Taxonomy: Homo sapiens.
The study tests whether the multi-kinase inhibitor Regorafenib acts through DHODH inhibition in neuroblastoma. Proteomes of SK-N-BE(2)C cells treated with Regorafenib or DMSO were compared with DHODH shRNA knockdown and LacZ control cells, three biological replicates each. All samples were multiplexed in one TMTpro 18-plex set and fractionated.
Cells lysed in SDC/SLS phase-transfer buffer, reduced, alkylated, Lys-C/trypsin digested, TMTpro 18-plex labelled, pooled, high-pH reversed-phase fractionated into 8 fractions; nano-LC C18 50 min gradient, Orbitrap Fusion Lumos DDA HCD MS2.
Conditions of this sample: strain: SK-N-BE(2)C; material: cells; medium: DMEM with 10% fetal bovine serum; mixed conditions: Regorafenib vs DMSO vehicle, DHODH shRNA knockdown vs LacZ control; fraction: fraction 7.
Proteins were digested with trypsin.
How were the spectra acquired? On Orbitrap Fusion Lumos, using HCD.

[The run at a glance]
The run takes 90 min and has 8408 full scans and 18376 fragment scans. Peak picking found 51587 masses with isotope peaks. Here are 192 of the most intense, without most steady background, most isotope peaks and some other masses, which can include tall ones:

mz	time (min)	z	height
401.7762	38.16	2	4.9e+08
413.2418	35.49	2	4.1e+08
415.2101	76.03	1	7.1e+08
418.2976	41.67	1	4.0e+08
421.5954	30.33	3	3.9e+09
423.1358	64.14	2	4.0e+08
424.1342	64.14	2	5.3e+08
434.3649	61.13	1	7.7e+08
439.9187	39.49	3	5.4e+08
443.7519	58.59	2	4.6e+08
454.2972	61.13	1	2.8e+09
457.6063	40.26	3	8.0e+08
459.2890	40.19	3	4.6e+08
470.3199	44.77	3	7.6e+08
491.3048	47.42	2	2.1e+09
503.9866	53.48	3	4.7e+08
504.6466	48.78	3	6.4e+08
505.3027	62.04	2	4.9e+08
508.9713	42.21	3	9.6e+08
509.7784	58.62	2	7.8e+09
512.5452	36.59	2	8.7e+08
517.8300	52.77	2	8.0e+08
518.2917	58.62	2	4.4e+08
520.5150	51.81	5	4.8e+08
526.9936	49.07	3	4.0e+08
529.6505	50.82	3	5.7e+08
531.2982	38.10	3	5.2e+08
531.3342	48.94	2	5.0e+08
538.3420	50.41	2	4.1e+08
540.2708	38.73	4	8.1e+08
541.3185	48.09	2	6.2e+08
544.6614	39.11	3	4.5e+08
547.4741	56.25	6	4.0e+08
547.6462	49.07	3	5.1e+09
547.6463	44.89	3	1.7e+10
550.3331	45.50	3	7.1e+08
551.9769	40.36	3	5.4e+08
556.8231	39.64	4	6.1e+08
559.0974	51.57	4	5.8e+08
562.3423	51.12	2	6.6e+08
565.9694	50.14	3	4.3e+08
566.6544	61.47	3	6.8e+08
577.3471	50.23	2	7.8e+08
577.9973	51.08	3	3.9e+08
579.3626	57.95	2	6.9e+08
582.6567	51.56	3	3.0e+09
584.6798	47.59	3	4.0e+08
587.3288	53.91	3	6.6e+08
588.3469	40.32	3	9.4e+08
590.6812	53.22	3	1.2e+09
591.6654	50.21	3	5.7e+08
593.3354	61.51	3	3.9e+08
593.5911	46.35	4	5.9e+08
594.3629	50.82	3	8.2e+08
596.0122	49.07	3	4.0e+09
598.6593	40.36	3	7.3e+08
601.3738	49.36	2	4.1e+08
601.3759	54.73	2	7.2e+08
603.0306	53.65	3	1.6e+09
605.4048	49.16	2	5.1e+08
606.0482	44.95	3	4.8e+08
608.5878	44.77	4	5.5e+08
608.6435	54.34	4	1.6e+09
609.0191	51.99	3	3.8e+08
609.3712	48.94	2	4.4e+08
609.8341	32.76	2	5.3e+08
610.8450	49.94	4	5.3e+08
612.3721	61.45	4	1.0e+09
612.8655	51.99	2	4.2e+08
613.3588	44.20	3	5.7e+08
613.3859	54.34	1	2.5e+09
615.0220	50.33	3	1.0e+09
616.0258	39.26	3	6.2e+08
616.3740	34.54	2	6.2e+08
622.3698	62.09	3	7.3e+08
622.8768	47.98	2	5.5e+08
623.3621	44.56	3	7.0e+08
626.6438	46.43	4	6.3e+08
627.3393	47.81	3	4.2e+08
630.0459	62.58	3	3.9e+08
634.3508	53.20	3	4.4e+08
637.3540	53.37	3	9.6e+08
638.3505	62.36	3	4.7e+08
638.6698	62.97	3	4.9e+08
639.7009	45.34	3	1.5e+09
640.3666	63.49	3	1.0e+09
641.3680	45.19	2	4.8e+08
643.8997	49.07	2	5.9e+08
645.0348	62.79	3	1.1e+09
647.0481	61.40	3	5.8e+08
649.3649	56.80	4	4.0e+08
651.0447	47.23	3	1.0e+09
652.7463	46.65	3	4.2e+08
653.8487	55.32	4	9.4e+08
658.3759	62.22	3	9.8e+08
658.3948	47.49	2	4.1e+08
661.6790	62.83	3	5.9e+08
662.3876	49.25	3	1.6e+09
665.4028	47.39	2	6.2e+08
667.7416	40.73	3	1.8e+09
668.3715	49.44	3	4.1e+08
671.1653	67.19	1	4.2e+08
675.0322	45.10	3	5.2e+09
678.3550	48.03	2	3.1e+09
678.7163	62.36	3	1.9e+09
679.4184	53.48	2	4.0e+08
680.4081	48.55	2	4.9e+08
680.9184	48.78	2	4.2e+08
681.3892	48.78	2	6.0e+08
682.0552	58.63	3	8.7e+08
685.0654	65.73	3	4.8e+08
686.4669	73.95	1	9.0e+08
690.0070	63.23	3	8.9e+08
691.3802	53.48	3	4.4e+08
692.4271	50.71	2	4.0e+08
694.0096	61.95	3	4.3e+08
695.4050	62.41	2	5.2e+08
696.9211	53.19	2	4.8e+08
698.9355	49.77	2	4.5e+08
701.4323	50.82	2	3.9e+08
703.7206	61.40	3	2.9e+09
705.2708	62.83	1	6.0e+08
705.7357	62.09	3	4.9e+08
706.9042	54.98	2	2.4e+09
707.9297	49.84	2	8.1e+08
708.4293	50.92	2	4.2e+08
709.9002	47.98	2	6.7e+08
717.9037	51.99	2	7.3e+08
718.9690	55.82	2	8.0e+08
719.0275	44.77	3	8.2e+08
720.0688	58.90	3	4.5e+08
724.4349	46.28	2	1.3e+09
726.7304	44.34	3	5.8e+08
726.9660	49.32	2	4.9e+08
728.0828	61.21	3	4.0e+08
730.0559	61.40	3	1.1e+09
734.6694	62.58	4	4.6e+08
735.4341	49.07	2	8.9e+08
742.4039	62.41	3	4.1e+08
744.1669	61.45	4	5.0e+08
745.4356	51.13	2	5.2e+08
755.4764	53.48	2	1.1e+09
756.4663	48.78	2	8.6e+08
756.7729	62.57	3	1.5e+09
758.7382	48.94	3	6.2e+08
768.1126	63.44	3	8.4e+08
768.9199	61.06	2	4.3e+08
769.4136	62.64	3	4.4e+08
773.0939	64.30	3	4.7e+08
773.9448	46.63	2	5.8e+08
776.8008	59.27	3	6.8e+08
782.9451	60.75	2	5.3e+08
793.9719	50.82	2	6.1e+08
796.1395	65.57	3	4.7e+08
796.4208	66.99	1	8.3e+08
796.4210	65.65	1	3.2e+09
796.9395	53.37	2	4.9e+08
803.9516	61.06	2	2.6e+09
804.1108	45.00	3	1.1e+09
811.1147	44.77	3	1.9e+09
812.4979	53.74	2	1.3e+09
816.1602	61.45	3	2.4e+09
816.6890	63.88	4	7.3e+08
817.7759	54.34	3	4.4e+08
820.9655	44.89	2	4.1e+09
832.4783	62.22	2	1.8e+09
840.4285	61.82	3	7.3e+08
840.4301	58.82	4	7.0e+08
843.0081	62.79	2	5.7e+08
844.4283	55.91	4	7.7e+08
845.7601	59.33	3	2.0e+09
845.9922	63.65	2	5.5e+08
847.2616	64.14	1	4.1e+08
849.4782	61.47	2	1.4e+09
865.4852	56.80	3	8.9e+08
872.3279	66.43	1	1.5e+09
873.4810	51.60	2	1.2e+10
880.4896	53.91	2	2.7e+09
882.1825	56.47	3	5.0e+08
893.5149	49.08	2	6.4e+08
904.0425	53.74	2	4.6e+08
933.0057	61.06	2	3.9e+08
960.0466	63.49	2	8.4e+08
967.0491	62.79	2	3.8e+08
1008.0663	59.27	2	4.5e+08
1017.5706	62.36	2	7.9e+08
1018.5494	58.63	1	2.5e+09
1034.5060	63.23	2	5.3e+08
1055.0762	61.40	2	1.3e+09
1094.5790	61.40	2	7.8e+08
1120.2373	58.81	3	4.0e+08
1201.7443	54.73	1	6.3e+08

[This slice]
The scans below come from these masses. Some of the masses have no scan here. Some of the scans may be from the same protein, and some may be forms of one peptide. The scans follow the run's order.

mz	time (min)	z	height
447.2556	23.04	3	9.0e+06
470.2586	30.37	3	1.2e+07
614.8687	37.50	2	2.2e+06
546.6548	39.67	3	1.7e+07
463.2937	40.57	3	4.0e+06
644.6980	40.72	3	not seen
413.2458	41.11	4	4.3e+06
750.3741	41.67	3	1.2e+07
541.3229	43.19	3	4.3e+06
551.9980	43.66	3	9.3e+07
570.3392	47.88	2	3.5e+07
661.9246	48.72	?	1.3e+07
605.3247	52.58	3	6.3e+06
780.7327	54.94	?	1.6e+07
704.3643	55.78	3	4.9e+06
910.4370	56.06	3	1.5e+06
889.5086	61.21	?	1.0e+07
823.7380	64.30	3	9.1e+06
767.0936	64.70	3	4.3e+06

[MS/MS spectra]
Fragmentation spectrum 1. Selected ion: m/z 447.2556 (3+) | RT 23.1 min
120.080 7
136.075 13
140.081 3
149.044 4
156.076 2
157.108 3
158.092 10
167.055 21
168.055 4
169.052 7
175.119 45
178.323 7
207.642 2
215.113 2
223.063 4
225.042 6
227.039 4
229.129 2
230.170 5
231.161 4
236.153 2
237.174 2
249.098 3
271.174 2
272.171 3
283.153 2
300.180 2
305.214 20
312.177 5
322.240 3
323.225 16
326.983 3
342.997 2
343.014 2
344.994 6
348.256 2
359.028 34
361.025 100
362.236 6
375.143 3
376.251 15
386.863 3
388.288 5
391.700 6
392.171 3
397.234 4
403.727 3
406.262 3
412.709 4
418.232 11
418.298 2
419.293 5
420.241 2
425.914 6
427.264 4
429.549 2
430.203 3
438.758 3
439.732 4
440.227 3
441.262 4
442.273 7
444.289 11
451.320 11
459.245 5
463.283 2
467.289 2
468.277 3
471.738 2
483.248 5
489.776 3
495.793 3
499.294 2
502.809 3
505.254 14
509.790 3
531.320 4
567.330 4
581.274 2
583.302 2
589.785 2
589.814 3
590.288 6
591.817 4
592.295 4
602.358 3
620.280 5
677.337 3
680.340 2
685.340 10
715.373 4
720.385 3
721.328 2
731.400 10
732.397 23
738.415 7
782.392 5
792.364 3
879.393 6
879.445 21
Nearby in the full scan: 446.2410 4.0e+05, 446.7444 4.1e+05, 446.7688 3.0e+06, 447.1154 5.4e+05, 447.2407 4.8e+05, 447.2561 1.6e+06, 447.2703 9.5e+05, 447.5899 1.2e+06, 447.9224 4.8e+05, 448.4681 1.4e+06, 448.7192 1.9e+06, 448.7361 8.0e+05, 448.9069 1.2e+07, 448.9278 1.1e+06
Interpreted peaks: 120.080 Imm-F | 157.108 y1-H2O | 158.092 y1-NH3 | 175.119 y1 | 231.161 b1^2+ | 271.174 b2-NH3^2+ | 305.214 tag ion | 391.700 y6^2+ | 440.227 y7^2+ | 441.262 b5^2+ | 459.245 y3 | 509.790 b6^2+ | 685.340 y5 | 782.392 y6 | 879.445 y7
First choice: [+304.2071]-RPPPEHFR
Probability: 99%
Source protein: RNA-binding protein 12B (RBM12B, Q8IXT5)

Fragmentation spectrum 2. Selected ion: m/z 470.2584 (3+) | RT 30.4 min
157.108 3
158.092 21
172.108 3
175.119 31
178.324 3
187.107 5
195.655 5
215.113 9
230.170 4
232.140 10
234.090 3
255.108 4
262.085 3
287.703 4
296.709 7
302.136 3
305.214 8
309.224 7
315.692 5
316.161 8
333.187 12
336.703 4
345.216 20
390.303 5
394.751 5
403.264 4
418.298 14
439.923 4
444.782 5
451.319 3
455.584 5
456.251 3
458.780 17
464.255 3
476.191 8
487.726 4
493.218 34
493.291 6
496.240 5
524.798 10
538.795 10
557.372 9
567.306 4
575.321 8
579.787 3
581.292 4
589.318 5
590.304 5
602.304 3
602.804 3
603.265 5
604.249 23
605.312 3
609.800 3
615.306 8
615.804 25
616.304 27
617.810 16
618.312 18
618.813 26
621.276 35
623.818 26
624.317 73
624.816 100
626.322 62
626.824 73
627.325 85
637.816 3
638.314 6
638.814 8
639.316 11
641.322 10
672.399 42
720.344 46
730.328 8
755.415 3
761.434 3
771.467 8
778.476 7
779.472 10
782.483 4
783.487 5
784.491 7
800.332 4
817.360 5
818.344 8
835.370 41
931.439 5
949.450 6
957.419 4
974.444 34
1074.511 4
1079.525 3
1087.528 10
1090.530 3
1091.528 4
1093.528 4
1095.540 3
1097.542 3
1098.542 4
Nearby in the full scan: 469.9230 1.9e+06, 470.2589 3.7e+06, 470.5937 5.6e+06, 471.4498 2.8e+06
Interpreted peaks: 157.108 y1-H2O | 158.092 y1-NH3 | 175.119 y1 | 215.113 y2-NH3 | 232.140 y2 | 287.703 b2^2+ | 302.136 y5-H2O^2+ | 305.214 tag ion | 316.161 y3-NH3 | 333.187 y3 | 336.703 b3-NH3^2+ | 345.216 b3^2+ | 390.303 a1 | 394.751 b4^2+ | 418.298 b1 | 458.780 b5^2+ | 464.255 p-H2O^3+ | 476.191 y4-NH3 | 487.726 y8-NH3^2+ | 493.218 y4 | 496.240 y8^2+ | 538.795 b6^2+ | 557.372 b2-NH3 | 589.318 b7^2+ | 603.265 y5-H2O | 604.249 y5-NH3 | 621.276 y5 | 672.399 b3-NH3 | 720.344 y6 | 771.467 b4-NH3 | 817.360 y7-H2O | 818.344 y7-NH3 | 835.370 y7 | 974.444 y8-NH3
First choice: [+304.2071]-IRDVQC[+57.0215]TGR
Probability: 99%
Source protein: Phosphoribosylformylglycinamidine synthase (PFAS, O15067)

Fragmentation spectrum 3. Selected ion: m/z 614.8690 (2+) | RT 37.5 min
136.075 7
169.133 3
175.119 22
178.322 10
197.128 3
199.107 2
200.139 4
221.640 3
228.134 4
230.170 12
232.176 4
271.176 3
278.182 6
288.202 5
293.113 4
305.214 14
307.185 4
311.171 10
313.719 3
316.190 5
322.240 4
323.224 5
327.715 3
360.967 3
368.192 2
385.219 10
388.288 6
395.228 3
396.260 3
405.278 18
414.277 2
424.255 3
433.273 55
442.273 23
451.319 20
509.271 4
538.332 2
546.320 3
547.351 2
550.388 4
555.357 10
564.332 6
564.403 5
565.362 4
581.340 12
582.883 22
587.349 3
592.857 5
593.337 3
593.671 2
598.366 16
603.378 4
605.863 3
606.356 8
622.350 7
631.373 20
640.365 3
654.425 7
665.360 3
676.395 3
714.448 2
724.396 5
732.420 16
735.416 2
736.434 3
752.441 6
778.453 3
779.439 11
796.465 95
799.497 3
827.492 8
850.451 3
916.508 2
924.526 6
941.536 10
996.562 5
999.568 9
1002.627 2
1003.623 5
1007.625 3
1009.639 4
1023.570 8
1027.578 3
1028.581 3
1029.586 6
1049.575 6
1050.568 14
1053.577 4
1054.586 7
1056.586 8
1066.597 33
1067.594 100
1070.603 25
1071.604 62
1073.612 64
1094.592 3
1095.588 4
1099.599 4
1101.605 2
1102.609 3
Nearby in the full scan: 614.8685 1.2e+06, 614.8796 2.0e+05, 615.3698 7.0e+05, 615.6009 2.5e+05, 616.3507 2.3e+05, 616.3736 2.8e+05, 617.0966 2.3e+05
Interpreted peaks: 175.119 y1 | 271.176 y2-NH3 | 288.202 y2 | 305.214 tag ion | 311.171 PVN internal | 385.219 y3-NH3 | 395.228 PTPV internal | 405.278 a1 | 424.255 PVNI internal | 433.273 b1 | 509.271 PTPVN internal | 581.340 y5-NH3 | 598.366 y5 | 603.378 a3 | 605.863 p-H2O^2+ | 606.356 p-NH3^2+ | 631.373 b3 | 778.453 y7-H2O | 779.439 y7-NH3 | 796.465 y7 | 799.497 a5 | 827.492 b5 | 941.536 b6
First choice: [+304.2071]-QPTPVNIR
Probability: 95%
Source protein: Chromatin target of PRMT1 protein (CHTOP, Q9Y3Y2)

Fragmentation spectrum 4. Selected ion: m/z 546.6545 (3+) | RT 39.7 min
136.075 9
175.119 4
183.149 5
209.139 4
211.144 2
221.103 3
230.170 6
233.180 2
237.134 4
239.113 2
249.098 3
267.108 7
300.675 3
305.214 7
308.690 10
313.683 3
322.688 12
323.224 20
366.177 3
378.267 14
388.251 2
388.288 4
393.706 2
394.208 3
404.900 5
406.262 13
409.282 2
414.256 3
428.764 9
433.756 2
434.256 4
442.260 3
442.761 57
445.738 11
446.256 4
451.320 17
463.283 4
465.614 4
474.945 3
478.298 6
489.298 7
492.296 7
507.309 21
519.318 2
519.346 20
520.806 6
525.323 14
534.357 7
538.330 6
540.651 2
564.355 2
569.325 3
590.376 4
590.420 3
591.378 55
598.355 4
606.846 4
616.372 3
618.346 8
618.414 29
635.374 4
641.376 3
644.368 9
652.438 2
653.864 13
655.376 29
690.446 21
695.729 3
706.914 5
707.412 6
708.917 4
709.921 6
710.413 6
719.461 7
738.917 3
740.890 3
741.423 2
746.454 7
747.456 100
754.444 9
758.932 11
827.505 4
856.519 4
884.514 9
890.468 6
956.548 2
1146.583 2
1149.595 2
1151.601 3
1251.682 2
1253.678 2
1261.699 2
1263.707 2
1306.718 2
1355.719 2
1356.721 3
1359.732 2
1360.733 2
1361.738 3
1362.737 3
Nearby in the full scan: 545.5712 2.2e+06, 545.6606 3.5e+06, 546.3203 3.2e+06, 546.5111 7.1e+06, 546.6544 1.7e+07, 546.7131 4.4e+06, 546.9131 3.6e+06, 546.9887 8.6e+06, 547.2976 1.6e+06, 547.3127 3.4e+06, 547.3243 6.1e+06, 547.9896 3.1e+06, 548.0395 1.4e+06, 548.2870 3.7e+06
Interpreted peaks: 209.139 HV-CO internal | 237.134 HV internal | 239.113 EH-CO internal | 249.098 EH-H2O internal | 267.108 EH internal | 305.214 tag ion | 366.177 VEH internal | 378.267 a1 | 406.262 b1 | 414.256 y5-CH4SO^2+ | 433.756 b5-H2O^2+ | 442.761 b5^2+ | 446.256 y5^2+ | 451.320 y1 | 492.296 b6^2+ | 519.346 b2 | 520.806 b7^2+ | 525.323 p-CH4SO^3+ | 534.357 y2-CH4SO | 540.651 p-H2O^3+ | 590.420 a3 | 591.378 y3-CH4SO | 598.355 y2 | 618.414 b3 | 655.376 y3 | 690.446 y4-CH4SO | 719.461 a4 | 747.456 b4 | 754.444 y4 | 827.505 y5-CH4SO | 856.519 a5 | 884.514 b5 | 956.548 y6-CH4SO
First choice: [+304.2071]-TLVEHVGM[+15.9949]K[+304.2071]
Probability: 99%
Source protein: Pumilio homolog 3 (PUM3, Q15397)

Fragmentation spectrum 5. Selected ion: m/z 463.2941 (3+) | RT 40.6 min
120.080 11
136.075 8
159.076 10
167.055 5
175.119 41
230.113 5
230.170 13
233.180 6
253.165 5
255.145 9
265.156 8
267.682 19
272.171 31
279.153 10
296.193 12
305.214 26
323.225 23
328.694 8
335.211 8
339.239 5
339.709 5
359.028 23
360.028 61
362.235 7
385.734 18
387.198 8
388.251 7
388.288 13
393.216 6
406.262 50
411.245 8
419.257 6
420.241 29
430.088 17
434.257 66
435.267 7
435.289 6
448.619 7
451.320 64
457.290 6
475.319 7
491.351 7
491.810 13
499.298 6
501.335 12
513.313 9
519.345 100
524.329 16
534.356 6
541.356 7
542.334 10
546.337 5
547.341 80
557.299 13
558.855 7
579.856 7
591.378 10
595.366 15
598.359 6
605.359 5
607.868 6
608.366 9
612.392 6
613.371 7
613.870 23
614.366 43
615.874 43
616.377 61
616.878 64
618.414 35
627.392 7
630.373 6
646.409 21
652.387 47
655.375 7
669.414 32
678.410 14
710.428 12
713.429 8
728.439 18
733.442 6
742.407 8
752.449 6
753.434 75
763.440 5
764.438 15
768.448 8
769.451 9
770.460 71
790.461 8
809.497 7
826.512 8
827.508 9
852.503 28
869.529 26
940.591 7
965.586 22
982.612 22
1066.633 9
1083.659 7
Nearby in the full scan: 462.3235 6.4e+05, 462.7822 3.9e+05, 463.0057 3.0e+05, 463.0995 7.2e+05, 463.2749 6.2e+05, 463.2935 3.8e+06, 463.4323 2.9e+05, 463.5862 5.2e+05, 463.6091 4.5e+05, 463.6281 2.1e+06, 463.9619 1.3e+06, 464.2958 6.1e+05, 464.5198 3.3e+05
Interpreted peaks: 175.119 y1 | 230.113 TGA internal | 255.145 y2-NH3 | 272.171 y2 | 305.214 tag ion | 335.211 y6^2+ | 385.734 y7^2+ | 406.262 b1 | 411.245 y3-NH3 | 435.267 y8^2+ | 457.290 p-H2O^3+ | 491.351 a2 | 491.810 y9^2+ | 501.335 b2-H2O | 519.345 b2 | 524.329 y4-NH3 | 541.356 y4 | 558.855 b8^2+ | 595.366 y5-NH3 | 612.392 y5 | 618.414 b3 | 652.387 y6-NH3 | 669.414 y6 | 752.449 y7-H2O | 753.434 y7-NH3 | 770.460 y7 | 852.503 y8-NH3 | 869.529 y8 | 965.586 y9-NH3 | 982.612 y9
First choice: [+304.2071]-TLVTGALRPR
Probability: 99%
Source protein: RNA polymerase II-associated protein 1 (RPAP1, Q9BWH6)

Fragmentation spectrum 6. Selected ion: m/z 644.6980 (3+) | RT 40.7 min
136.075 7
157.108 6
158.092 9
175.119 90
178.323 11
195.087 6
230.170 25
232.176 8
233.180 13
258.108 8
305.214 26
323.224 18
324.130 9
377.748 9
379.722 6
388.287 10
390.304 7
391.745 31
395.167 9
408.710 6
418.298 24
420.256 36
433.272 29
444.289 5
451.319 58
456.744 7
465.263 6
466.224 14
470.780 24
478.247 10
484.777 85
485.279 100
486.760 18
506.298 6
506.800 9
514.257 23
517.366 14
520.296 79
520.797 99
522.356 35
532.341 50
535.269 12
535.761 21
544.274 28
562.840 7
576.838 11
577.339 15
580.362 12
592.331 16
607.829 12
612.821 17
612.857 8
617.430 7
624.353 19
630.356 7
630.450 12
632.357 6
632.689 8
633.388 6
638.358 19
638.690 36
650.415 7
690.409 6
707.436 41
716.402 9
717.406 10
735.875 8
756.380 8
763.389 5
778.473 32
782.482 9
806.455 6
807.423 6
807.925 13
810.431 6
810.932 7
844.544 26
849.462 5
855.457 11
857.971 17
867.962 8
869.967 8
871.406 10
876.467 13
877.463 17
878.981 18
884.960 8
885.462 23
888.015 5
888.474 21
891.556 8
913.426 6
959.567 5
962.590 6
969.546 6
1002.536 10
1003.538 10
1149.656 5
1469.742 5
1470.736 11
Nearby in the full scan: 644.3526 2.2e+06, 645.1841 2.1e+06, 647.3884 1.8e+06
Interpreted peaks: 157.108 y1-H2O | 158.092 y1-NH3 | 175.119 y1 | 305.214 tag ion | 390.304 a1 | 408.710 y6^2+ | 418.298 b1 | 478.247 y7-NH3^2+ | 486.760 y7^2+ | 517.366 b2 | 535.269 y8-H2O^2+ | 535.761 y8-NH3^2+ | 544.274 y8^2+ | 630.450 b3 | 638.358 p-H2O^3+ | 638.690 p-NH3^3+ | 844.544 b5 | 878.981 b12^2+ | 959.567 b6
First choice: [+304.2071]-IVLVDDREC[+57.0215]PVRR with an M+1 precursor
Probability: 99%
Source protein: Phosphoribosylformylglycinamidine synthase (PFAS, O15067)

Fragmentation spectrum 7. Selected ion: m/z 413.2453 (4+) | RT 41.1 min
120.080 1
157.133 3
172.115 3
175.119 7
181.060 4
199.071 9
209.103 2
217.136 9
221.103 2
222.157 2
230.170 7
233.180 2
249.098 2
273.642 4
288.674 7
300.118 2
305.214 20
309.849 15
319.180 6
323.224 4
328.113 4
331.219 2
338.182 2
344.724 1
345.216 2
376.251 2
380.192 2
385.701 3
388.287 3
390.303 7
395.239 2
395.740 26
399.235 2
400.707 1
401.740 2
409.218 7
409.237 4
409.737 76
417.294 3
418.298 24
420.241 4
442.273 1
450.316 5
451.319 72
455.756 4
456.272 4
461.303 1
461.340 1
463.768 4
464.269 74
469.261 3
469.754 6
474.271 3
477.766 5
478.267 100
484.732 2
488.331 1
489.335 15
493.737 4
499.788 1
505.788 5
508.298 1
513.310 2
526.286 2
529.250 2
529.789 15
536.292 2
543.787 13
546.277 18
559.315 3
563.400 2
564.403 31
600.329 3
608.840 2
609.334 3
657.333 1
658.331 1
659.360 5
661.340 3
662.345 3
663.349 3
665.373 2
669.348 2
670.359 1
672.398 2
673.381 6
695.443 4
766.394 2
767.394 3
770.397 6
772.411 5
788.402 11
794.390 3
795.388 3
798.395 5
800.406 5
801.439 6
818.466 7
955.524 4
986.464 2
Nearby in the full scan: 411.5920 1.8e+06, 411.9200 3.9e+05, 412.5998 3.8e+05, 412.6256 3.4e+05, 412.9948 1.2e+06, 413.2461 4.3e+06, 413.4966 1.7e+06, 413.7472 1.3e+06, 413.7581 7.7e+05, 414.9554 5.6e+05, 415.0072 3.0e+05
Interpreted peaks: 288.674 b2^2+ | 305.214 tag ion | 319.180 b5^3+ | 345.216 b3^2+ | 380.192 LEH internal | 399.235 RLE internal | 409.737 b4^2+ | 420.241 b1 | 451.319 y1 | 469.261 b5-H2O^2+ | 469.754 b5-NH3^2+ | 478.267 b5^2+ | 536.292 RLEH internal | 543.787 b6^2+ | 559.315 b2-NH3 | 564.403 y2 | 600.329 b7^2+ | 672.398 b3-NH3 | 695.443 y3 | 801.439 b4-NH3 | 818.466 b4 | 955.524 b5
First choice: [+304.2071]-DRLEHMLK[+304.2071]
Probability: 99%
Source protein: Asparaginyl-tRNA synthetase (NARS2, Q96I59)

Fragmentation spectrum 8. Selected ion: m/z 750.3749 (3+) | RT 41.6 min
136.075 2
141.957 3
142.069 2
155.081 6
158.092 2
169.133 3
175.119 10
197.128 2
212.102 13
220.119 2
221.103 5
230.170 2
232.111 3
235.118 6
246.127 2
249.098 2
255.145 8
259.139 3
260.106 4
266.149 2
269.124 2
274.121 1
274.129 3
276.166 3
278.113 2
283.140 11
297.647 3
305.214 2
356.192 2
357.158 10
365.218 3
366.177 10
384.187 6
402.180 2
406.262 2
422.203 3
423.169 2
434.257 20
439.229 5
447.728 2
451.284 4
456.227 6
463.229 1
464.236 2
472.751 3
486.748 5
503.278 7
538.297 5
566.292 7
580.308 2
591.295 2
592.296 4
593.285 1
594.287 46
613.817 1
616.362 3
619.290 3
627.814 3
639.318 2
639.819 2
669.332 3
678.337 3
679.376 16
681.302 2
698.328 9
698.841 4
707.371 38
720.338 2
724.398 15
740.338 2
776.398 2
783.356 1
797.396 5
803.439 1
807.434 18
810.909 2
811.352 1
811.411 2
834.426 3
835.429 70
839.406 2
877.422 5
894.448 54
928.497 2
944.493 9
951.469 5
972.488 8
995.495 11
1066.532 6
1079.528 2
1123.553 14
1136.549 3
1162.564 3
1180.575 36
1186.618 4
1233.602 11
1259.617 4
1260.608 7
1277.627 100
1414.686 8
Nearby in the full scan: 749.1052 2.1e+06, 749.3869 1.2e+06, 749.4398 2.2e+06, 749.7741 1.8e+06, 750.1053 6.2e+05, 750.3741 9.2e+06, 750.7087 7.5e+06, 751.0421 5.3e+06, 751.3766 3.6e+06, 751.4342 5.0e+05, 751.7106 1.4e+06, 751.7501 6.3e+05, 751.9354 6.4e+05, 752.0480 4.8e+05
Interpreted peaks: 136.075 Imm-Y | 155.081 PG internal | 158.092 y1-NH3 | 169.133 PV-CO internal | 175.119 y1 | 197.128 PV internal | 212.102 PGG internal | 220.119 y3^2+ | 232.111 VC[+57.0215]-CO internal | 235.118 HP internal | 246.127 C[+57.0215]L-CO internal | 259.139 y2-NH3 | 260.106 VC[+57.0215] internal | 274.121 C[+57.0215]L internal | 276.166 y2 | 283.140 PGGA internal | 305.214 tag ion | 357.158 PVC[+57.0215] internal | 384.187 PGGAT internal | 402.180 C[+57.0215]LQ internal | 406.262 a1 | 422.203 y3-NH3 | 423.169 C[+57.0215]VY internal | 434.257 b1 | 439.229 y3 | 447.728 y7^2+ | 456.227 PVC[+57.0215]V internal | 486.748 b5^2+ | 538.297 y4 | 566.292 a2 | 592.296 b8^2+ | 594.287 b2 | 619.290 PVC[+57.0215]VY internal | 627.814 b9^2+ | 639.318 y12^2+ | 639.819 y12^2+ isotope | 669.332 b10-H2O^2+ | 678.337 b10^2+ | 679.376 a3 | 681.302 y5-NH3 | 698.328 y5 | 698.841 y13-H2O^2+ | 707.371 b3 | 720.338 PVC[+57.0215]VYT internal | 776.398 b12^2+ | 797.396 y6 | 807.434 a4 | 835.429 b4 | 877.422 y7-NH3 | 894.448 y7 | 944.493 a5 | 972.488 b5 | 995.495 y8 | 1066.532 y9 | 1123.553 y10 | 1162.564 y11-H2O | 1180.575 y11 | 1259.617 y12-H2O | 1260.608 y12-NH3 | 1277.627 y12 | 1414.686 y13
First choice: [+304.2071]-EC[+57.0215]LQHPGGATPVC[+57.0215]VYTR
Probability: 99%
Source protein: Tether containing UBX domain for GLUT4 (ASPSCR1, Q9BZE9)

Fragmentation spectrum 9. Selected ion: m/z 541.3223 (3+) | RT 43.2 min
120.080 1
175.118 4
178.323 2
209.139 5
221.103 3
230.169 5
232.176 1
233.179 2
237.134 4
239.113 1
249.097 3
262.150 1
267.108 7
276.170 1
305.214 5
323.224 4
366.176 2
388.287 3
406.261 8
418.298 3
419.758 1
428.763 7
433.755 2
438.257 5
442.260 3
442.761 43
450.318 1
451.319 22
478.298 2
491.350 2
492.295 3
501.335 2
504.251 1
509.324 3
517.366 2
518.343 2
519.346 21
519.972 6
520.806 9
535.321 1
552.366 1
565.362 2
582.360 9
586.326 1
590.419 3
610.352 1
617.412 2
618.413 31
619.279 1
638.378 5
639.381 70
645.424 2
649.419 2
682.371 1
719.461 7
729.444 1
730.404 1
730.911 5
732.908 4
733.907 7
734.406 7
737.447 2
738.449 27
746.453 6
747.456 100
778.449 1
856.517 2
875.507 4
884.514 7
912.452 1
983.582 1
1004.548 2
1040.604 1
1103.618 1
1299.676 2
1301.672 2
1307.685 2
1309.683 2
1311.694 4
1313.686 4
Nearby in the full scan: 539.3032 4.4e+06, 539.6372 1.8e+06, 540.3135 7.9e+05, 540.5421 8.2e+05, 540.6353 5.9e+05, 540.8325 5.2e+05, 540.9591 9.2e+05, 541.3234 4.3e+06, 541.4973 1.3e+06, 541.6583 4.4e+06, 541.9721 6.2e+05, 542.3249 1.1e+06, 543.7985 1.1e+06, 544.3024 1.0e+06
Relative to scan 4, the neutral mass is about 16.00 Da lighter. The peaks in common include scan 4's b2, b3, b4, b5, b5^2+, b6^2+, b7^2+ and y1. Shifted by that mass, divided by the ion's charge: that scan's y2 to 582.360, y3 to 639.381, y4 to 738.449, y5^2+ to 438.257.
Interpreted peaks: 209.139 HV-CO internal | 237.134 HV internal | 239.113 EH-CO internal | 249.097 EH-H2O internal | 267.108 EH internal | 305.214 tag ion | 366.176 VEH internal | 406.261 b1 | 433.755 b5-H2O^2+ | 438.257 y5^2+ | 442.761 b5^2+ | 451.319 y1 | 491.350 a2 | 492.295 b6^2+ | 501.335 b2-H2O | 519.346 b2 | 520.806 b7^2+ | 535.321 p-H2O^3+ | 582.360 y2 | 586.326 b8^2+ | 590.419 a3 | 618.413 b3 | 639.381 y3 | 719.461 a4 | 729.444 b4-H2O | 738.449 y4 | 747.456 b4 | 856.517 a5 | 875.507 y5 | 884.514 b5 | 983.582 b6 | 1004.548 y6 | 1040.604 b7 | 1103.618 y7
First choice: [+304.2071]-TLVEHVGMK[+304.2071]
Probability: 99%
Source protein: Pumilio homolog 3 (PUM3, Q15397)

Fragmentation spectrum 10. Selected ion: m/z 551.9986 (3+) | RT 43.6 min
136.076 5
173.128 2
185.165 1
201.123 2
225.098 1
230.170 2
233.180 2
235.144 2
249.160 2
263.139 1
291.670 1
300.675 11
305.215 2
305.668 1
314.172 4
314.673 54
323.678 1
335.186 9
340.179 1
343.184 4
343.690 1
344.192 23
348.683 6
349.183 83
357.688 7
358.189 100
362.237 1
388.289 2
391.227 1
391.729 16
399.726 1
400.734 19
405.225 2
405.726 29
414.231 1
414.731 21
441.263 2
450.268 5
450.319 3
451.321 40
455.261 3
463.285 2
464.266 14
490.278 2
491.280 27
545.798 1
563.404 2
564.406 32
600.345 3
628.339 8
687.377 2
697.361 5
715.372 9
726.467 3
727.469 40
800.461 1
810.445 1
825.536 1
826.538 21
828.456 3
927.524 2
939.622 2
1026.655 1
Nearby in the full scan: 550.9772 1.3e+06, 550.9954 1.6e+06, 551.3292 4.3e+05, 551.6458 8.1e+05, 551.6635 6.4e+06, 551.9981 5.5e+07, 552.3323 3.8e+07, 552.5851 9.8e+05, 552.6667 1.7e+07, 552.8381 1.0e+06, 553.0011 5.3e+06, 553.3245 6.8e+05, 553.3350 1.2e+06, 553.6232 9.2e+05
Interpreted peaks: 136.076 Imm-Y | 173.128 SI-CO internal | 201.123 SI internal | 225.098 HS internal | 235.144 VY-CO internal | 263.139 VY internal | 305.215 tag ion | 305.668 b3-H2O^2+ | 314.673 b3^2+ | 349.183 b4-H2O^2+ | 358.189 b4^2+ | 362.237 b1 | 405.726 b5-H2O^2+ | 414.731 b5^2+ | 451.321 y1 | 455.261 b6-H2O^2+ | 463.285 a2 | 464.266 b6^2+ | 491.280 b2 | 545.798 b7^2+ | 564.406 y2 | 600.345 a3 | 628.339 b3 | 687.377 a4 | 697.361 b4-H2O | 715.372 b4 | 727.469 y3 | 800.461 a5 | 810.445 b5-H2O | 826.538 y4 | 828.456 b5 | 927.524 b6 | 939.622 y5 | 1026.655 y6
First choice: [+304.2071]-GEHSIVYLK[+304.2071]
Probability: 99%
Source protein: Peptidyl-prolyl cis-trans isomerase FKBP4 (FKBP4, Q02790)

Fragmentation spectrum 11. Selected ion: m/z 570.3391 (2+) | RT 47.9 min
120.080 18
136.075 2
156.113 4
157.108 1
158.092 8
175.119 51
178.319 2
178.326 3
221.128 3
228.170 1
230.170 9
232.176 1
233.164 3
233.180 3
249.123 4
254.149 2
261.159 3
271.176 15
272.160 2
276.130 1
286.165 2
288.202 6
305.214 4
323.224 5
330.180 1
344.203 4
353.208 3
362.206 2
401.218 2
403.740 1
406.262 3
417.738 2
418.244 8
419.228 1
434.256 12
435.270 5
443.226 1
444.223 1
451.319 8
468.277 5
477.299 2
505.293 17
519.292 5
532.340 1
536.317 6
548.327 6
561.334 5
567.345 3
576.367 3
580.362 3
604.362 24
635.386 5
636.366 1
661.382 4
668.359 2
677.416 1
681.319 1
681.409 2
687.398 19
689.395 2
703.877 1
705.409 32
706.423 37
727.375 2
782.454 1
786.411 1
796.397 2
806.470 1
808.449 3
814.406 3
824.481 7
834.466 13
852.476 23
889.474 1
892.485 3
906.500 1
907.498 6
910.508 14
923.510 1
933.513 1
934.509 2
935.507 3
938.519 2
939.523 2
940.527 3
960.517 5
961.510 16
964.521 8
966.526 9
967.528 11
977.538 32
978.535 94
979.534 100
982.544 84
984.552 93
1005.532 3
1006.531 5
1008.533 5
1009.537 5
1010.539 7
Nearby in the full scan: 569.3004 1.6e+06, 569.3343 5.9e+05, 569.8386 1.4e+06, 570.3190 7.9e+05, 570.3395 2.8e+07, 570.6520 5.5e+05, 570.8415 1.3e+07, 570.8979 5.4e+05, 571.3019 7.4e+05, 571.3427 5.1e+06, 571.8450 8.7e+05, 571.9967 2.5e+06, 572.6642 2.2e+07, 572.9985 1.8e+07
Interpreted peaks: 120.080 Imm-F | 157.108 y1-H2O | 158.092 y1-NH3 | 175.119 y1 | 254.149 AVT-H2O internal | 271.176 y2-NH3 | 272.160 AVT internal | 288.202 y2 | 305.214 tag ion | 362.206 TFL internal | 406.262 a1 | 418.244 y3-NH3 | 419.228 AVTF internal | 434.256 b1 | 435.270 y3 | 477.299 a2 | 505.293 b2 | 519.292 y4-NH3 | 536.317 y4 | 561.334 p-H2O^2+ | 576.367 a3 | 604.362 b3 | 635.386 y5 | 677.416 a4 | 687.398 b4-H2O | 689.395 y6-NH3 | 705.409 b4 | 706.423 y6 | 824.481 a5 | 834.466 b5-H2O | 852.476 b5
First choice: [+304.2071]-EAVTFLR
Probability: 99%
Source protein: Dihydrolipoyllysine-residue succinyltransferase component of 2-oxoglutarate dehydrogenase complex, mitochondrial (DLST, P36957)

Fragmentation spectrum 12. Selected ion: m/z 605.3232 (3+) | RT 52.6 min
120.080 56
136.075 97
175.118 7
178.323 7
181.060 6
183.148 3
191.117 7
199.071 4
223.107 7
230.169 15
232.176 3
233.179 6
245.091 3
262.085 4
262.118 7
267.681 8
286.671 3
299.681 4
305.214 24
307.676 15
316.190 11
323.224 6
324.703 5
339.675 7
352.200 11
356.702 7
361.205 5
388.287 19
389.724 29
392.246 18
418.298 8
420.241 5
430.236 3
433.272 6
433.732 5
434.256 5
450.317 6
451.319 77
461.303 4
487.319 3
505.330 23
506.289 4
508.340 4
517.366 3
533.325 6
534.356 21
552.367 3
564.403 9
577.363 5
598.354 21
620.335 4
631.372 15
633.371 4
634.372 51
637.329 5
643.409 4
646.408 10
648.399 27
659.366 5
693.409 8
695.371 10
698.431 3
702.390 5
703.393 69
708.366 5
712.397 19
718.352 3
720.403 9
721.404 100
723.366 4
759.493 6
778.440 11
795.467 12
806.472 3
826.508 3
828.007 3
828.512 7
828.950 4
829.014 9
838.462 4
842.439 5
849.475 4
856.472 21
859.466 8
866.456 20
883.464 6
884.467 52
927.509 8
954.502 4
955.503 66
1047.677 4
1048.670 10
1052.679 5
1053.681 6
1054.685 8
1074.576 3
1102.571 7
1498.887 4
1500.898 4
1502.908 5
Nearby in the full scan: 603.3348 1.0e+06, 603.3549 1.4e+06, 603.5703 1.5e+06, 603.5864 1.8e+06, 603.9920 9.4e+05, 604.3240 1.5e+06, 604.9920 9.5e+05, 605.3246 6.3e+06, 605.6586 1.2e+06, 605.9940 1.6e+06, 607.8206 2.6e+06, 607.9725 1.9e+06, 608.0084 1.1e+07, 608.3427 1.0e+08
Interpreted peaks: 120.080 Imm-F | 136.075 Imm-Y | 262.085 NM[+15.9949] internal | 262.118 FN internal | 267.681 y2-CH4SO^2+ | 299.681 y2^2+ | 305.214 tag ion | 324.703 y3-CH4SO^2+ | 356.702 y3^2+ | 392.246 b1 | 430.236 y4^2+ | 451.319 y1 | 487.319 b2-H2O | 505.330 b2 | 534.356 y2-CH4SO | 598.354 y2 | 634.372 b3 | 648.399 y3-CH4SO | 693.409 a4 | 695.371 y3-NH3 | 703.393 b4-H2O | 712.397 y3 | 721.404 b4 | 795.467 y4-CH4SO | 842.439 y4-NH3 | 856.472 a5 | 859.466 y4 | 866.456 b5-H2O | 884.467 b5 | 927.509 a6 | 955.503 b6 | 1074.576 a7 | 1102.571 b7
First choice: [+304.2071]-SLESYAFNM[+15.9949]K[+304.2071]
Probability: 99%
Source protein: Heat shock cognate 71 kDa protein (HSPA8, P11142)

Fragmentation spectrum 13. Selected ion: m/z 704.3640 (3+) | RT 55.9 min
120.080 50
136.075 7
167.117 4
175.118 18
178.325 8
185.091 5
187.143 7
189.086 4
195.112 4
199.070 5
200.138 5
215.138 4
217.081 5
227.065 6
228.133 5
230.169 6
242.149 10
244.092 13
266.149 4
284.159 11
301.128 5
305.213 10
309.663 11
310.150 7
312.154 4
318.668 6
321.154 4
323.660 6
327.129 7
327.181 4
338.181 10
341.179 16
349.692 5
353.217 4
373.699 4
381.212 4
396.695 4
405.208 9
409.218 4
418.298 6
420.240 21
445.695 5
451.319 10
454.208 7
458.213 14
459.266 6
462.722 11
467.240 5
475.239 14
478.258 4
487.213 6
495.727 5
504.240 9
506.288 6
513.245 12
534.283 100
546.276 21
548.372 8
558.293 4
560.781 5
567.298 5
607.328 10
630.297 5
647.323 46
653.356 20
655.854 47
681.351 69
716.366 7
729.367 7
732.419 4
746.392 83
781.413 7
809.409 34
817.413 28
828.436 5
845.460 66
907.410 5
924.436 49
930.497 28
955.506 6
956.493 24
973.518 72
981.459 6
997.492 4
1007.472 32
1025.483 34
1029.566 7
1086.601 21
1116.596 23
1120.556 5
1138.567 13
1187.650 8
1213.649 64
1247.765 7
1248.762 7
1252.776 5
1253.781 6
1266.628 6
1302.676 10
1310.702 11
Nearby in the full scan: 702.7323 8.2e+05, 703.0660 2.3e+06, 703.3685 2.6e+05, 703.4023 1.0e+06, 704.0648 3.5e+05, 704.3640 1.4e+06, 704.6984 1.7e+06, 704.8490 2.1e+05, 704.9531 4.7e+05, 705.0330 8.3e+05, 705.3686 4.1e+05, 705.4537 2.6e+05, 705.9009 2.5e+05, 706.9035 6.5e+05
Interpreted peaks: 120.080 Imm-F | 136.075 Imm-Y | 175.118 y1 | 187.143 TL-CO internal | 189.086 DT-CO internal | 199.070 DT-H2O internal | 200.138 QV-CO internal | 215.138 TL internal | 217.081 DT internal | 228.133 QV internal | 242.149 LQ internal | 244.092 QD internal | 301.128 HY internal | 305.213 tag ion | 310.150 TAH internal | 321.154 y2-NH3 | 338.181 y2 | 373.699 y6^2+ | 409.218 VTAH internal | 420.240 b1 | 458.213 y3-NH3 | 475.239 y3 | 478.258 y8-H2O^2+ | 506.288 a2 | 534.283 b2 | 546.276 y4 | 630.297 y5-NH3 | 647.323 y5 | 653.356 a3 | 681.351 b3 | 729.367 y6-NH3 | 746.392 y6 | 781.413 a4 | 809.409 b4 | 828.436 y7-NH3 | 845.460 y7 | 907.410 b5-NH3 | 924.436 b5 | 955.506 y8-H2O | 956.493 y8-NH3 | 973.518 y8 | 997.492 a6 | 1007.472 b6-H2O | 1025.483 b6 | 1086.601 y9 | 1120.556 b7-H2O | 1138.567 b7 | 1187.650 y10 | 1266.628 b8 | 1302.676 y11
First choice: [+304.2071]-DNFQDTLQVVTAHYR
Probability: 99%
Source protein: Endothelin-converting enzyme 1 (ECE1, P42892)

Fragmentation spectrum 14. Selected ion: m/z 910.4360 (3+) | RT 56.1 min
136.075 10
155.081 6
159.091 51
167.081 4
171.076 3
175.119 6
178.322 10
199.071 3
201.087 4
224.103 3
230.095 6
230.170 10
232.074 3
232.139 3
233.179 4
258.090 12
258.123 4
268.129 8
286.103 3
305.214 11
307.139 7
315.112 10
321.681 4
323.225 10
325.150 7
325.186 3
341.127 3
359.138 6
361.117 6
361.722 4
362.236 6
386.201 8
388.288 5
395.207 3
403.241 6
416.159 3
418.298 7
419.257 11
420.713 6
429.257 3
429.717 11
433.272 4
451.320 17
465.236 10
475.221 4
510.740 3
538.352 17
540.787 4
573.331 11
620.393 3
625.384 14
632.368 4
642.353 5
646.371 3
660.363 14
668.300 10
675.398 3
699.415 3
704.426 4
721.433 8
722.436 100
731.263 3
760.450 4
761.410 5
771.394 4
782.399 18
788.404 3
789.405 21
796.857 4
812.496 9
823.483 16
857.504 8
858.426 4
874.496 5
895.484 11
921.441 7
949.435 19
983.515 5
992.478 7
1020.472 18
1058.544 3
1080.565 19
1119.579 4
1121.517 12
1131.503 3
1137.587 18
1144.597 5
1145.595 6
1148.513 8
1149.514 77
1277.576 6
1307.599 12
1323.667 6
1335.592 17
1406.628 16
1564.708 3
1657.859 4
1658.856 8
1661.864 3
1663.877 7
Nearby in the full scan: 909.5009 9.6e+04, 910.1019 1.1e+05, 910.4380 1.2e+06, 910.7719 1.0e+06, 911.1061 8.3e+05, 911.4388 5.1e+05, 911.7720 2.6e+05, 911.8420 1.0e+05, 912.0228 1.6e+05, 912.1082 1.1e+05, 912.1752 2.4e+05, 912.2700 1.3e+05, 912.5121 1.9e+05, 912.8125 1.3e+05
Interpreted peaks: 155.081 GP internal | 159.091 Imm-W | 201.087 AE internal | 230.095 PC[+57.0215]-CO internal | 232.074 C[+57.0215]A internal | 258.090 PC[+57.0215] internal | 258.123 WA internal | 305.214 tag ion | 315.112 GPC[+57.0215] internal | 341.127 PC[+57.0215]T-H2O internal | 359.138 PC[+57.0215]T internal | 361.117 EC[+57.0215]A internal | 361.722 y4^2+ | 362.236 b1 | 403.241 y5-H2O^2+ | 416.159 GPC[+57.0215]T internal | 419.257 b2 | 451.320 y1 | 538.352 y2 | 540.787 y7^2+ | 573.331 b4 | 625.384 y3 | 632.368 a5 | 642.353 b5-H2O | 660.363 b5 | 704.426 y4-H2O | 722.436 y4 | 761.410 a6 | 771.394 b6-H2O | 789.405 b6 | 823.483 y5 | 921.441 a7 | 949.435 b7 | 983.515 y6 | 992.478 a8 | 1020.472 b8 | 1080.565 y7 | 1119.579 y8-H2O | 1121.517 a9 | 1131.503 b9-H2O | 1137.587 y8 | 1149.514 b9 | 1307.599 a10 | 1323.667 y9 | 1335.592 b10 | 1406.628 b11
First choice: [+304.2071]-GGPGSEC[+57.0215]AEWAWGPC[+57.0215]TPSSK[+304.2071]
Probability: 99%
Source protein: Midkine (MDK, P21741)

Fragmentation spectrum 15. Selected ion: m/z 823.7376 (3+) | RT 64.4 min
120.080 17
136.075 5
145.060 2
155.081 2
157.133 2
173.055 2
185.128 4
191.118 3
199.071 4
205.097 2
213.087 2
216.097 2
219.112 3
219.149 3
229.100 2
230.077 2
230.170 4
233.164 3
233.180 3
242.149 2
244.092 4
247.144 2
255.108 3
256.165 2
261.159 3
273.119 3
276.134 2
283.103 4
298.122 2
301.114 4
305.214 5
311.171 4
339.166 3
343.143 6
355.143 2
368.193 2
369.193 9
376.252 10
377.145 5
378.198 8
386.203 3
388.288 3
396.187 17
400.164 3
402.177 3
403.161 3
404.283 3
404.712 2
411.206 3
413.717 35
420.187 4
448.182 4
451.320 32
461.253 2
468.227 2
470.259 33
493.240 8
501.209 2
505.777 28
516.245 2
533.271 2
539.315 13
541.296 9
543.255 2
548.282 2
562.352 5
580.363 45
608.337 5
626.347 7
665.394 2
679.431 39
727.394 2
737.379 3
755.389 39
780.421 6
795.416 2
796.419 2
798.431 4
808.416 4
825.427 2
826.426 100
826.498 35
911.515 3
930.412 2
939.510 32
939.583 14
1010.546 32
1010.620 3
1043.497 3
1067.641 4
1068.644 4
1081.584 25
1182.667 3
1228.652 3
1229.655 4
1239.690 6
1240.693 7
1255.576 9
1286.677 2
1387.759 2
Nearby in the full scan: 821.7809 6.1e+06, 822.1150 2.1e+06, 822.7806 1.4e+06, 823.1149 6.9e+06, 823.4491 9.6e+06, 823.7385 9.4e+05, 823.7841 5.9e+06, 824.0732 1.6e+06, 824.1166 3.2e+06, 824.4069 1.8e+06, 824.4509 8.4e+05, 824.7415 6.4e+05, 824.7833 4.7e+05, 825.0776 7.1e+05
Interpreted peaks: 120.080 Imm-F | 136.075 Imm-Y | 305.214 tag ion | 404.283 b1 | 665.394 b3 | 780.421 b4 | 930.412 y7 | 1043.497 y8 | 1255.576 y10
First choice: [+304.2071]-VFNDYTAVPDLYFENAMR
Probability: 90%
Source protein: Endothelin-converting enzyme 1 (ECE1, P42892)

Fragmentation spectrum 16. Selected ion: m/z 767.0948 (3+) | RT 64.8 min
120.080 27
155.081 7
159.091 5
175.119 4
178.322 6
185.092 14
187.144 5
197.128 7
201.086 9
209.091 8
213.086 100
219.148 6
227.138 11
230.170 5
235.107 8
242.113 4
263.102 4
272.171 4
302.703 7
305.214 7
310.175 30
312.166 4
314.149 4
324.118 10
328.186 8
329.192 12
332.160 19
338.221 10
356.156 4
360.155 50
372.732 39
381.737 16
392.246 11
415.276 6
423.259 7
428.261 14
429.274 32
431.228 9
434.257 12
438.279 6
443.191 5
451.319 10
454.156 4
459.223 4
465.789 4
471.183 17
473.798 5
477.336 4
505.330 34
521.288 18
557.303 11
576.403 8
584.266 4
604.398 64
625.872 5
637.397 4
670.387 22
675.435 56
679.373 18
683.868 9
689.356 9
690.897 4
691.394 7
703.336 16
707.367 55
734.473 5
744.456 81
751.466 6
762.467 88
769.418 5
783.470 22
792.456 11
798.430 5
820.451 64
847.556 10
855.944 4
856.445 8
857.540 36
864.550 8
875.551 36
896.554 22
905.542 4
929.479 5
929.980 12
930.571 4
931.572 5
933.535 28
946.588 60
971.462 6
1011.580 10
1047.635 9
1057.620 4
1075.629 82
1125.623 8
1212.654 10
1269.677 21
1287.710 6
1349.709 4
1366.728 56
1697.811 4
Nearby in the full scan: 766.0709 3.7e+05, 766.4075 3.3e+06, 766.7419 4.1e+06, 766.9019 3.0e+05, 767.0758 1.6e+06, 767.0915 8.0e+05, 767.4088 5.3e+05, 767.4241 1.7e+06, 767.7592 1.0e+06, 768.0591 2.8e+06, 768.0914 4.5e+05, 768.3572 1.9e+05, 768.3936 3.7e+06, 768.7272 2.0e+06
Interpreted peaks: 159.091 Imm-W | 175.119 y1 | 242.113 PGS internal | 272.171 y2 | 305.214 tag ion | 312.166 y3-NH3 | 329.192 y3 | 356.156 PGSN internal | 428.261 y4 | 434.257 b1 | 471.183 PGSND internal | 521.288 b2 | 557.303 y5 | 584.266 PGSNDL internal | 670.387 y6 | 679.373 a3 | 683.868 y13^2+ | 689.356 b3-H2O | 707.367 b3 | 783.470 y7 | 792.456 a4 | 820.451 b4 | 896.554 y8 | 905.542 a5 | 933.535 b5 | 1011.580 y9 | 1125.623 y10 | 1212.654 y11 | 1269.677 y12 | 1349.709 y13-NH3 | 1366.728 y13
First choice: [+304.2071]-ESWLLPGSNDLLLEVGPR
Probability: 90%
Source protein: Phosphoribosylformylglycinamidine synthase (PFAS, O15067)

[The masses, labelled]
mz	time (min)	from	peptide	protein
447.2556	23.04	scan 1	[+304.2071]-RPPPEHFR	RBM12B
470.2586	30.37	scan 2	[+304.2071]-IRDVQC[+57.0215]TGR	PFAS
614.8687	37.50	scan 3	[+304.2071]-QPTPVNIR	CHTOP
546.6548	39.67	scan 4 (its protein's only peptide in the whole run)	[+304.2071]-TLVEHVGM[+15.9949]K[+304.2071]	PUM3 (rests on one peptide)
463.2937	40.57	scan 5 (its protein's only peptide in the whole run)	[+304.2071]-TLVTGALRPR	RPAP1 (rests on one peptide)
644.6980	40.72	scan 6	[+304.2071]-IVLVDDREC[+57.0215]PVRR with an M+1 precursor	PFAS
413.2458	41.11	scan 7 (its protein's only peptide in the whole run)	[+304.2071]-DRLEHMLK[+304.2071]	NARS2 (rests on one peptide)
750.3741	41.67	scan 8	[+304.2071]-EC[+57.0215]LQHPGGATPVC[+57.0215]VYTR	ASPSCR1
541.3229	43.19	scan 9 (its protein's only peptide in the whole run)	[+304.2071]-TLVEHVGMK[+304.2071]	PUM3 (rests on one peptide)
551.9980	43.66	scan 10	[+304.2071]-GEHSIVYLK[+304.2071]	FKBP4
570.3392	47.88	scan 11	[+304.2071]-EAVTFLR	DLST
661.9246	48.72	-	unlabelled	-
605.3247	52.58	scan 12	[+304.2071]-SLESYAFNM[+15.9949]K[+304.2071]	HSPA8
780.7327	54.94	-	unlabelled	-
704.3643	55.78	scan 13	[+304.2071]-DNFQDTLQVVTAHYR	ECE1
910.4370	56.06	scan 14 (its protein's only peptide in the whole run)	[+304.2071]-GGPGSEC[+57.0215]AEWAWGPC[+57.0215]TPSSK[+304.2071]	MDK (rests on one peptide)
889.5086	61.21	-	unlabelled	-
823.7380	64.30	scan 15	[+304.2071]-VFNDYTAVPDLYFENAMR	ECE1
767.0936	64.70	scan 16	[+304.2071]-ESWLLPGSNDLLLEVGPR	PFAS

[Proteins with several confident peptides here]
- Scans 2, 6 and 16: 3 peptides of Phosphoribosylformylglycinamidine synthase (PFAS, O15067). These scans cover residues 76-93, 331-339 and 598-610 of its 1338 residues.
- Scans 13 and 15: 2 peptides of Endothelin-converting enzyme 1 (ECE1, P42892). These scans cover residues 218-232 and 519-536 of its 770 residues.